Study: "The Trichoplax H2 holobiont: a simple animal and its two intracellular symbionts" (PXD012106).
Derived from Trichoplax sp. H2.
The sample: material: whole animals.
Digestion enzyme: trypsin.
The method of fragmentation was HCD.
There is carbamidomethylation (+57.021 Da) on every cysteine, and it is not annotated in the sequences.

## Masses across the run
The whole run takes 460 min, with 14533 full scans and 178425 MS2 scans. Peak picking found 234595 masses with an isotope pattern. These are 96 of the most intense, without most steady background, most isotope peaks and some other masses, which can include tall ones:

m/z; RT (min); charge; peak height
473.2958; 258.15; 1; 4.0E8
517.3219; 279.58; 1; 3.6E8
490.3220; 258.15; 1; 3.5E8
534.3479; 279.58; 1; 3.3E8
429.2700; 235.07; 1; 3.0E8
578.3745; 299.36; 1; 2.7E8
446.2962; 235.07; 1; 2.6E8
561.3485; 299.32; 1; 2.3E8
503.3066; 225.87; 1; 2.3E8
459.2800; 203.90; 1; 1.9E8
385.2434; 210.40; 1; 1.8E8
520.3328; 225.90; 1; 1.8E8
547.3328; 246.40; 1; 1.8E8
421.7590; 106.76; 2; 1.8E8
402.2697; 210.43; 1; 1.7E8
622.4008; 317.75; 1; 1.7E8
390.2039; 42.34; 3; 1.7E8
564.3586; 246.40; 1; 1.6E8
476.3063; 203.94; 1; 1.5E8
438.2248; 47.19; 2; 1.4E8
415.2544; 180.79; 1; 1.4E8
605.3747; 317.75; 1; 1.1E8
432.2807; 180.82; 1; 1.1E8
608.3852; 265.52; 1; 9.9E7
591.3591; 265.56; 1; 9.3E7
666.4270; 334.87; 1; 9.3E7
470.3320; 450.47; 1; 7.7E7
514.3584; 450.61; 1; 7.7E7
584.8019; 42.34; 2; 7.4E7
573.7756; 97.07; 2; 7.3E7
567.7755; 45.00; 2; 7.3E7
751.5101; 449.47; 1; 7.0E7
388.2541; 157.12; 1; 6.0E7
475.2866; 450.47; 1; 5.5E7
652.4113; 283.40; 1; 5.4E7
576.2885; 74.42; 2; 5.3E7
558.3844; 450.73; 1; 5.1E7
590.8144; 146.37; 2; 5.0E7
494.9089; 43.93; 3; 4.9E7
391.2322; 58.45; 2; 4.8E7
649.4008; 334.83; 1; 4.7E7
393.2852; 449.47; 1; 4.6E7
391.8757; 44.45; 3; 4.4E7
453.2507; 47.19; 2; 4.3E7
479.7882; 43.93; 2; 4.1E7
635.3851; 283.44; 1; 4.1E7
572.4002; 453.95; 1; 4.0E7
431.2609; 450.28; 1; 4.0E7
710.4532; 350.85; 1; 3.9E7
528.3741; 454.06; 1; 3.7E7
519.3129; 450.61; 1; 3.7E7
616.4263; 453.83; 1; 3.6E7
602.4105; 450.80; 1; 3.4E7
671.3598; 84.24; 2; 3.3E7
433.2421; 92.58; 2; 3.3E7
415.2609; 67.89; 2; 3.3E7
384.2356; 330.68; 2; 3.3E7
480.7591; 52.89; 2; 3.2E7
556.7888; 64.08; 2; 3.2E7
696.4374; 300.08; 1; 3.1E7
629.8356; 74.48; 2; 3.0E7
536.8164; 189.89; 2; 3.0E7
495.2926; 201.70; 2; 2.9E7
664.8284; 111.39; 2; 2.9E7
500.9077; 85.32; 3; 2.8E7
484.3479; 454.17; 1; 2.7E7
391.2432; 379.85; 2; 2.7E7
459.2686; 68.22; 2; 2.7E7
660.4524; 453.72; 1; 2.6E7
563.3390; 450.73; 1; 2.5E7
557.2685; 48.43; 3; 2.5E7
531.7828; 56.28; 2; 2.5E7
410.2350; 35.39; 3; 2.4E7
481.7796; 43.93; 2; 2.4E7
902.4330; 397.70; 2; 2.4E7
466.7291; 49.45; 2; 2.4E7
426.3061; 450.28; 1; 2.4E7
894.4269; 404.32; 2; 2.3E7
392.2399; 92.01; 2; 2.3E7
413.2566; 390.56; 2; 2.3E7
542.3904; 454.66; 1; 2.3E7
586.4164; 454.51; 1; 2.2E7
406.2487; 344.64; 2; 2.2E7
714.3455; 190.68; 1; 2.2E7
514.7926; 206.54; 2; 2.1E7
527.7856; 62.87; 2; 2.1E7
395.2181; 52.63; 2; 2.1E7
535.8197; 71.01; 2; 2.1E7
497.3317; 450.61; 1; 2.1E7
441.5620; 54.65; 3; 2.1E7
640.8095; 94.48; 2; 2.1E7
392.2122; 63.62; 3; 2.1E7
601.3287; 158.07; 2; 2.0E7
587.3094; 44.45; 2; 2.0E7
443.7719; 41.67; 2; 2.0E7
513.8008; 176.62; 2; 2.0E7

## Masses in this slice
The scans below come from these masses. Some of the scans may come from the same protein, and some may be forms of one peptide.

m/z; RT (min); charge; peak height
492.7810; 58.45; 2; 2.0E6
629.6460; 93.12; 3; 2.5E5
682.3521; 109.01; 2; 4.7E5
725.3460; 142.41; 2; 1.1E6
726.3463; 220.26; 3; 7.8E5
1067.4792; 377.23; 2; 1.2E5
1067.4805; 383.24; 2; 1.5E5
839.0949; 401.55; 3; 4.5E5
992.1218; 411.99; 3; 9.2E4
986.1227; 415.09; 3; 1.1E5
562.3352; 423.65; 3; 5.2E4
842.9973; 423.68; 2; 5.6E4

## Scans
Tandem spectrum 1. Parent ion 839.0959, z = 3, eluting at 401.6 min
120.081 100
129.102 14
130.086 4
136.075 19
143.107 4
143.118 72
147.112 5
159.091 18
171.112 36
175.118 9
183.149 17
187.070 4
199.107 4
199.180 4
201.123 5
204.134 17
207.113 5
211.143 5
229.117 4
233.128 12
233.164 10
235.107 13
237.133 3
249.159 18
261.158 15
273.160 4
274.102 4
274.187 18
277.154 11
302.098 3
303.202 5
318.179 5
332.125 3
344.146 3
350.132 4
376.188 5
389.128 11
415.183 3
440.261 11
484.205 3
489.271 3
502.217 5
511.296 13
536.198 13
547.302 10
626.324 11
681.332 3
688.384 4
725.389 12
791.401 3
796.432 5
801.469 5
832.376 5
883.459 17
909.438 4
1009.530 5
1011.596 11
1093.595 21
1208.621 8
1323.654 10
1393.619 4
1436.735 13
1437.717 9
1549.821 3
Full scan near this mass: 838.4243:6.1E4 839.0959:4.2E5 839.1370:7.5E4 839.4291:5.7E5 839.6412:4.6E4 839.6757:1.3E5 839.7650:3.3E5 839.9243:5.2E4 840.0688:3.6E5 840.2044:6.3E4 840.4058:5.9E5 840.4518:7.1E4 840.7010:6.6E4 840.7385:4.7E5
Assignments: 147.112 -> y1 +K, 204.134 -> y2 +G, 303.202 -> y3 +V, 440.261 -> y4 +H, 511.296 -> y5 +A, 626.324 -> y6 +D, 725.389 -> y7 +V, 796.432 -> y8 +A, 883.459 -> y9 +S, 1093.595 -> y11 +PL, 547.302 -> y11++, 1208.621 -> y12 +D, 1323.654 -> y13 +D, 1436.735 -> y14 +L, 1549.821 -> y15 +L, 171.112 -> b2 +AV, 318.179 -> b3 +F, 129.102 -> y1-H2O, 130.086 -> y1-NH3, 143.118 -> a2, 183.149 -> int PL-CO, 187.070 -> int DA, 201.123 -> int LS, 207.113 -> int FS-CO, 211.143 -> int PL, 229.117 -> int DI, 233.164 -> int IF-CO, 235.107 -> int FS, 237.133 -> int HV, 261.158 -> int IF, 274.102 -> int SDA, 302.098 -> int DAD, 332.125 -> int FSD-H2O, 344.146 -> int LDD, 350.132 -> int FSD, 376.188 -> int DIF, 389.128 -> int SDAD, 415.183 -> int DADI, 489.271 -> int DIFL, 120.081 -> imm F
Peptide call: AVFSDADIFLLDDPLSAVDAHVGK
ID confidence: high
Next best: n/a

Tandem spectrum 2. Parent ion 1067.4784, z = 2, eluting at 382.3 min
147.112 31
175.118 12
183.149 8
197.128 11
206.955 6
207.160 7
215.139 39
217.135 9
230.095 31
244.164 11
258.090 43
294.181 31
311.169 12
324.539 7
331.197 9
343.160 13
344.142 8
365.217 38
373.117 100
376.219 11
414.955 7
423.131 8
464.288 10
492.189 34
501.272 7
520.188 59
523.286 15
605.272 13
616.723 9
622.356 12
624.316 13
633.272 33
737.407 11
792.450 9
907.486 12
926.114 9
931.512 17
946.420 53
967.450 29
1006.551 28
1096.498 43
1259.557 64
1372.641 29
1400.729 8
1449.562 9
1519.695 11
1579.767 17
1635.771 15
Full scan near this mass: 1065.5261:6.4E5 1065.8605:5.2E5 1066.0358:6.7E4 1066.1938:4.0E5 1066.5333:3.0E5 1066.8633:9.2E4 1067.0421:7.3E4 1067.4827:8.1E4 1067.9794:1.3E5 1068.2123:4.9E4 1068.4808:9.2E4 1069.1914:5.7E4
Assignments: 147.112 -> y1 +K, 294.181 -> y2 +F, 365.217 -> y3 +A, 464.288 -> y4 +V, 624.316 -> y5 +C, 737.407 -> y6 +L, 967.450 -> y8 +DD, 1096.498 -> y9 +E, 1259.557 -> y10 +Y, 1372.641 -> y11 +L, 1519.695 -> y12 +F, 946.420 -> y15++ +PCD, 215.139 -> a2, 344.142 -> int DDL, 373.117 -> int PCD, 423.131 -> int CDF, 520.188 -> int PCDF, 633.272 -> int PCDFL
Peptide call: EIPCDFLYEDDLCVAFK
ID confidence: high
Next best: n/a

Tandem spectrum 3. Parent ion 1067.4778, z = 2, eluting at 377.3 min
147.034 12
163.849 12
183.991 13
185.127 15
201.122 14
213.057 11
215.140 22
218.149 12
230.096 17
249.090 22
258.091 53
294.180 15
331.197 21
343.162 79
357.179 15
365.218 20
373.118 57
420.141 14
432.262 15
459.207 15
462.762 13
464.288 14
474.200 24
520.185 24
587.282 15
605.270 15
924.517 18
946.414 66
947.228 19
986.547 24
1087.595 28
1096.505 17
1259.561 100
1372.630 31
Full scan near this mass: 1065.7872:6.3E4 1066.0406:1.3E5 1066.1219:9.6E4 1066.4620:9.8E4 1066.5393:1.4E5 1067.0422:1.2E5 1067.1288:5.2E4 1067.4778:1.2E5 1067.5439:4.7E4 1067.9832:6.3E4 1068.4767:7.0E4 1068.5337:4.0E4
Same precursor as scan 2, but 5 min earlier. The peaks in common include that scan's y2, y3, y4, y9, y10, y11 and y15++.
Assignments: 294.180 -> y2 +FK, 365.218 -> y3 +A, 464.288 -> y4 +V, 1096.505 -> y9, 1259.561 -> y10 +Y, 1372.630 -> y11 +L, 946.414 -> y15++, 215.140 -> a2, 373.118 -> int PCD, 520.185 -> int PCDF
Peptide call: EIPCDFLYEDDLCVAFK
ID confidence: fairly high
Next best: n/a

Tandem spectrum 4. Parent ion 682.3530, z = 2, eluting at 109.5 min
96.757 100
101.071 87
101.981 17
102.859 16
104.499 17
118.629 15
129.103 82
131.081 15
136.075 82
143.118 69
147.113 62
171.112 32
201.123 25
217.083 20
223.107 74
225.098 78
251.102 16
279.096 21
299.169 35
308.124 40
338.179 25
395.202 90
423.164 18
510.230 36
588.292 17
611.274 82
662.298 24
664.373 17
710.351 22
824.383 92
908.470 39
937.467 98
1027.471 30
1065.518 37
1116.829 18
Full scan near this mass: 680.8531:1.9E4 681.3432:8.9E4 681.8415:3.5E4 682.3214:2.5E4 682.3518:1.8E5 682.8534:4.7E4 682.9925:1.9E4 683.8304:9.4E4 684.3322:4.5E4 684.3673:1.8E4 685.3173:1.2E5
Assignments: 338.179 -> y2 +YR, 395.202 -> y3 +G, 510.230 -> y4 +N[Deamidated], 611.274 -> y5 +T, 710.351 -> y6 +V, 824.383 -> y7 +N, 937.467 -> y8 +L, 1065.518 -> y9 +Q, 171.112 -> b2 +VA, 299.169 -> b3 +Q, 588.292 -> y10-H2O++, 143.118 -> a2, 201.123 -> int VT, 101.071 -> imm Q, 136.075 -> imm Y
Peptide call: VAQQLNVTN[Deamidated]GYR
ID confidence: high
Next best: n/a

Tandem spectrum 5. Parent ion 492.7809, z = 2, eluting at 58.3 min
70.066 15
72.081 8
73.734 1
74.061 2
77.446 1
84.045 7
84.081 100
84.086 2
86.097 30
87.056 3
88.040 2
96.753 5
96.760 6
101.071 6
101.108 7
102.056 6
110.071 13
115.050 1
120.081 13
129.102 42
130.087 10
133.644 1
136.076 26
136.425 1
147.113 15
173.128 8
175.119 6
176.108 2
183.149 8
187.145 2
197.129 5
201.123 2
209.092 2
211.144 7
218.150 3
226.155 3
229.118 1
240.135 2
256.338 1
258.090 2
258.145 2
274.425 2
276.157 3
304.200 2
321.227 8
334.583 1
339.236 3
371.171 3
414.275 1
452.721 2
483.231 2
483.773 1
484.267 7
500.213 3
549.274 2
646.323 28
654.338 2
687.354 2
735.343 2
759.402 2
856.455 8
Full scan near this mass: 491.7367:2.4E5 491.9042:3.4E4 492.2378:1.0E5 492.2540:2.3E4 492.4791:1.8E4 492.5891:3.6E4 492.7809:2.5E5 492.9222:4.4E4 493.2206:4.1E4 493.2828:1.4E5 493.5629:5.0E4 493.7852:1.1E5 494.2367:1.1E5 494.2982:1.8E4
Assignments: 147.113 -> y1 +K, 276.157 -> y2 +E, 549.274 -> y4 +CL, 646.323 -> y5 +P, 759.402 -> y6 +I, 856.455 -> y7 +P, 226.155 -> b2 +KP, 339.236 -> b3 +I, 129.102 -> y1-H2O, 130.087 -> y1-NH3, 258.145 -> y2-H2O, 321.227 -> b3-H2O, 101.108 -> a1, 483.773 -> precursor-H2O++, 484.267 -> precursor-NH3++, 371.171 -> int IPC, 70.066 -> imm P, 84.045 -> imm E-H2O, 84.081 -> imm K-NH3, 86.097 -> imm L/I, 102.056 -> imm E
Peptide call: KPIPCLEK
ID confidence: high
Next best: n/a

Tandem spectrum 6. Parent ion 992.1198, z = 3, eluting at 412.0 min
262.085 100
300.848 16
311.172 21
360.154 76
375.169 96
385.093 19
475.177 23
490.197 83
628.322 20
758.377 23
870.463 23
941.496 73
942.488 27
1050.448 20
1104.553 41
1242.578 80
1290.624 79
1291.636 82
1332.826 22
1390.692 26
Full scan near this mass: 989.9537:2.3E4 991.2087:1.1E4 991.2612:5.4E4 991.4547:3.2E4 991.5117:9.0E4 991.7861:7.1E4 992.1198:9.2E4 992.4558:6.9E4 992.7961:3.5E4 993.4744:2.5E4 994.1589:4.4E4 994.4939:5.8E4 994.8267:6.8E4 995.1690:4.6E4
Assignments: 628.322 -> y5, 870.463 -> y7 +LE, 941.496 -> y8 +A, 1104.553 -> y9 +Y, 1290.624 -> y10 +W, 262.085 -> b2 +M[Oxidation]N, 375.169 -> b3 +L, 490.197 -> b4 +D, 311.172 -> b3-CH4SO, 360.154 -> int DPF, 1291.636 -> y10 M+1
Peptide call: M[Oxidation]NLDPFDIFTDEEVWYALECAHLK as its M+2 isotope
ID confidence: fairly high
Next best: n/a

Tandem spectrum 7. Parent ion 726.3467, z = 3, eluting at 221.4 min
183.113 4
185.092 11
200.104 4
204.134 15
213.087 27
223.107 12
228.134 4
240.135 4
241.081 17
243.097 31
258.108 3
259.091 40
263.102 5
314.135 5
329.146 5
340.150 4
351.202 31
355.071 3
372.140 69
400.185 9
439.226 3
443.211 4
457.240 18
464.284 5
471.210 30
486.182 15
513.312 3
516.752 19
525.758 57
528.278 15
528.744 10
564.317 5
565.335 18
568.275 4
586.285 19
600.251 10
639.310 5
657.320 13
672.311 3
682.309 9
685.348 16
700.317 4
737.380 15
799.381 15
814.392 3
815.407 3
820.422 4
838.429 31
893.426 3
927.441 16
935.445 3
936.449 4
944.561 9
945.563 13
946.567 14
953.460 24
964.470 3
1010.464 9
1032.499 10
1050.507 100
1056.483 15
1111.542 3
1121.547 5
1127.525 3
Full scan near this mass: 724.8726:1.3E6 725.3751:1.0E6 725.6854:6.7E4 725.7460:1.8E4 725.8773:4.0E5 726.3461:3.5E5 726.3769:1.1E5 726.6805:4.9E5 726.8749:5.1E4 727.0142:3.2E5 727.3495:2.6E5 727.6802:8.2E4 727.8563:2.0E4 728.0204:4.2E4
Assignments: 204.134 -> y2 +GK, 351.202 -> y3 +F, 464.284 -> y4 +I, 565.335 -> y5 +T, 737.380 -> y7 +GD, 838.429 -> y8 +T, 953.460 -> y9 +D, 1050.507 -> y10 +P, 525.758 -> y10++, 1121.547 -> y11 +A, 1032.499 -> y19++, 243.097 -> b2 +[Acetyl]-AE, 372.140 -> b3 +E, 471.210 -> b4 +V, 600.251 -> b5 +E, 799.381 -> b7 +KA, 927.441 -> b8 +Q, 1056.483 -> b9 +E, 528.744 -> b9++, 1127.525 -> b10 +A, 820.422 -> y8-H2O, 935.445 -> y9-H2O, 516.752 -> y10-H2O++, 443.211 -> a4, 185.092 -> int PD-CO, 200.104 -> int AQ, 213.087 -> int PD, 241.081 -> int EE-H2O, 258.108 -> int QE, 259.091 -> int EE, 314.135 -> int PDT, 329.146 -> int AQE, 400.185 -> int AQEA, 457.240 -> int EKAQ, 486.182 -> int PDTGD
Peptide call: [Acetyl]-AEEVEKAQEAPDTGDTIFGK
ID confidence: high
Next best: n/a

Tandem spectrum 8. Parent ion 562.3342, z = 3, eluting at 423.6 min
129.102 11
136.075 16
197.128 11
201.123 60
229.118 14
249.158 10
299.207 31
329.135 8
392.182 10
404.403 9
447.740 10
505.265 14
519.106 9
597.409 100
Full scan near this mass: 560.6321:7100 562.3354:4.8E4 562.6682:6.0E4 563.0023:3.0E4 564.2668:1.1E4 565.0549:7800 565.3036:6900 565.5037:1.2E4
Assignments: 597.409 -> y5, 299.207 -> y5++, 229.118 -> b2 +DI, 392.182 -> b3 +Y, 505.265 -> b4 +I, 201.123 -> a2, 197.128 -> int PV, 136.075 -> imm Y
Peptide call: DIYIIDEILPVIIR
ID confidence: fairly high
Next best: n/a

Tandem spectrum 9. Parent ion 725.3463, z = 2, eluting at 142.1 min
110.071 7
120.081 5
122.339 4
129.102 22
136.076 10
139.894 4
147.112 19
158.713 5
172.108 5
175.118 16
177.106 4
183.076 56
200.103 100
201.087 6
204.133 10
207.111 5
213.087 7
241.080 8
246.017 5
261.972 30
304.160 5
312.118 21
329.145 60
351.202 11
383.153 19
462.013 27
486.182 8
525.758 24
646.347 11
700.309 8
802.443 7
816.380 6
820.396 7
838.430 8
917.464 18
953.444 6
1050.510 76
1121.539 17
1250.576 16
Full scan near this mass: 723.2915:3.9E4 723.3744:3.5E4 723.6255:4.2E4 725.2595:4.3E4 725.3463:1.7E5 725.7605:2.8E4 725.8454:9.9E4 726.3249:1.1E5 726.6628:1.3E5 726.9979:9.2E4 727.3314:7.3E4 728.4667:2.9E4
Relative to scan 7, this peptide measures about 727.34 Da lighter. Shared peaks include that scan's y2, y3, y8, y9, y10, y10++ and y11. Shifted by that mass: that scan's b8 to 200.103 (b2 here), b9 to 329.145 (b3 here).
Assignments: 147.112 -> y1 +K, 204.133 -> y2 +G, 351.202 -> y3 +F, 838.430 -> y8, 953.444 -> y9 +D, 1050.510 -> y10 +P, 525.758 -> y10++, 1121.539 -> y11 +A, 1250.576 -> y12 +E, 200.103 -> b2 +AQ, 329.145 -> b3 +E, 129.102 -> y1-H2O, 183.076 -> b2-NH3, 312.118 -> b3-NH3, 383.153 -> b4-NH3, 172.108 -> a2, 201.087 -> int EA, 213.087 -> int PD, 486.182 -> int PDTGD, 120.081 -> imm F
Peptide call: AQEAPDTGDTIFGK
ID confidence: high
Next best: n/a

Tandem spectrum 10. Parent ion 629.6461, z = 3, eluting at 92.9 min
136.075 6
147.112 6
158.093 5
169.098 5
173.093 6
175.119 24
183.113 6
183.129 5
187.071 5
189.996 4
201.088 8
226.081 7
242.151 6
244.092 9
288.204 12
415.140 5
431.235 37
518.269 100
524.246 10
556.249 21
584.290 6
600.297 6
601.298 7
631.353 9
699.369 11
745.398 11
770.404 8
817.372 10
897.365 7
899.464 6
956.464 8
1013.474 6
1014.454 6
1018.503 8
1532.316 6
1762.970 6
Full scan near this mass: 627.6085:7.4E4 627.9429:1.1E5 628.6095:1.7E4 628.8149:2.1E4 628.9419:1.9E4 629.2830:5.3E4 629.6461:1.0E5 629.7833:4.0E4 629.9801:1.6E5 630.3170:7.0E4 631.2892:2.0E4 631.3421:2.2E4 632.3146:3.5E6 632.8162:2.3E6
Assignments: 175.119 -> y1 +R, 431.235 -> y4 +AGQ, 518.269 -> y5 +S, 631.353 -> y6 +L, 745.398 -> y7 +N, 600.297 -> b5, 699.369 -> b6 +V, 770.404 -> b7 +A, 956.464 -> b9 +EG, 1013.474 -> b10 +G, 158.093 -> y1-NH3, 173.093 -> int AE-CO, 187.071 -> int EG, 201.088 -> int AE, 226.081 -> int NE-H2O, 244.092 -> int NE
Peptide call: KLDNEVAEGGENLSAGQR
ID confidence: high
Next best: n/a

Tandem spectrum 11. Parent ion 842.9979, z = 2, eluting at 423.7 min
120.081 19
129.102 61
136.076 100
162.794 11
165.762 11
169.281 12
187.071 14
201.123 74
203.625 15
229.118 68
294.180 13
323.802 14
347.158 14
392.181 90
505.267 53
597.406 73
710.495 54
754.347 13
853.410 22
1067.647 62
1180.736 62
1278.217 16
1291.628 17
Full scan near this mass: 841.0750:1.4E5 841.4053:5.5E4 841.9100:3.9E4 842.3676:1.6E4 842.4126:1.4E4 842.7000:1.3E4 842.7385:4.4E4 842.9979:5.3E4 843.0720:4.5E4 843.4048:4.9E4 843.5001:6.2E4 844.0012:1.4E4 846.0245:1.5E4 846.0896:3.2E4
Same neutral mass as scan 8, in a different charge state and at about the same time. Recurring here: scan 8's b2, b3, b4 and y5.
Assignments: 597.406 -> y5, 710.495 -> y6 +L, 1067.647 -> y9 +DEI, 1180.736 -> y10 +I, 229.118 -> b2 +DI, 392.181 -> b3 +Y, 505.267 -> b4 +I, 201.123 -> a2, 136.076 -> imm Y
Peptide call: DIYIIDEILPVIIR
ID confidence: fairly high
Next best: n/a

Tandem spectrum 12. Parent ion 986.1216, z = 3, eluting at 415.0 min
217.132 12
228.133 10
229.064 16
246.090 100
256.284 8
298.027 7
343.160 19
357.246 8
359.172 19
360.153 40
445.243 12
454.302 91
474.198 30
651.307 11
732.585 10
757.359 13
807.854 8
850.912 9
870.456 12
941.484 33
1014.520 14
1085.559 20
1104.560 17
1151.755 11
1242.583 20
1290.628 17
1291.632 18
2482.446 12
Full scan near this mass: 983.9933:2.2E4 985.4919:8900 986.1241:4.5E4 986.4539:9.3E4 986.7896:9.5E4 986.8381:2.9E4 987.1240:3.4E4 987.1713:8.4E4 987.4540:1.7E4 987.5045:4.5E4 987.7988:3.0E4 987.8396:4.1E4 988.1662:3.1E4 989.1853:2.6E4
Assignments: 757.359 -> y6, 870.456 -> y7 +L, 941.484 -> y8 +A, 1104.560 -> y9 +Y, 1290.628 -> y10 +W, 246.090 -> b2 +MN, 359.172 -> b3 +L, 474.198 -> b4 +D, 229.064 -> b2-NH3, 228.133 -> int NL, 343.160 -> int NLD, 360.153 -> int DPF, 1291.632 -> y10 M+1
Peptide call: MNLDPFDIFTDEEVWYALECAHLK
ID confidence: fairly high
Next best: n/a
Likely also present: GFGSPQGMLLTETILNDVATACDLPPLK (3+), giving 357.246 -> y3, 454.302 -> y4, 1014.520 -> y9, 1085.559 -> y10

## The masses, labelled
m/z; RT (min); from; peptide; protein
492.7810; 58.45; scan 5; KPIPCLEK; HIT domain-containing protein (B3RU19)
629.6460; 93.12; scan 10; KLDNEVAEGGENLSAGQR; Multidrug resistance-associated protein 1 (B3SCI9)
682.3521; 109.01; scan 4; VAQQLNVTN[Deamidated]GYR; HIT domain-containing protein (B3RU19)
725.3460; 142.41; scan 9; AQEAPDTGDTIFGK; HIT domain-containing protein (B3RU19)
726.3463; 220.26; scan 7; [Acetyl]-AEEVEKAQEAPDTGDTIFGK; HIT domain-containing protein (B3RU19)
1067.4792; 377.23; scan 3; EIPCDFLYEDDLCVAFK; HIT domain-containing protein (B3RU19)
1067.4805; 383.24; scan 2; EIPCDFLYEDDLCVAFK; HIT domain-containing protein (B3RU19)
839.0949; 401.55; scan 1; AVFSDADIFLLDDPLSAVDAHVGK; Multidrug resistance-associated protein 1 (B3SCI9)
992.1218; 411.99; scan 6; M[Oxidation]NLDPFDIFTDEEVWYALECAHLK as its M+2 isotope; Multidrug resistance-associated protein 1 (B3SCI9)
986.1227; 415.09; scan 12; MNLDPFDIFTDEEVWYALECAHLK; Multidrug resistance-associated protein 1 (B3SCI9)
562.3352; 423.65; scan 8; DIYIIDEILPVIIR; Multidrug resistance-associated protein 1 (B3SCI9)
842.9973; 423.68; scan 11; DIYIIDEILPVIIR; Multidrug resistance-associated protein 1 (B3SCI9)

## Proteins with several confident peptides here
- Scans 1, 6, 8, 10, 11 and 12: 4 peptides of Multidrug resistance-associated protein 1 (TRIADDRAFT_51152, B3SCI9, Trichoplax adhaerens). These scans cover residues 561-584, 851-864, 1158-1181 and 1190-1207 of its 1304 residues.
- Scans 2, 3, 4, 5, 7 and 9: 5 peptides of HIT domain-containing protein (TRIADDRAFT_35755, B3RU19, Trichoplax adhaerens). These scans cover residues 2-21, 26-42, 58-65 and 84-95 of its 126 residues.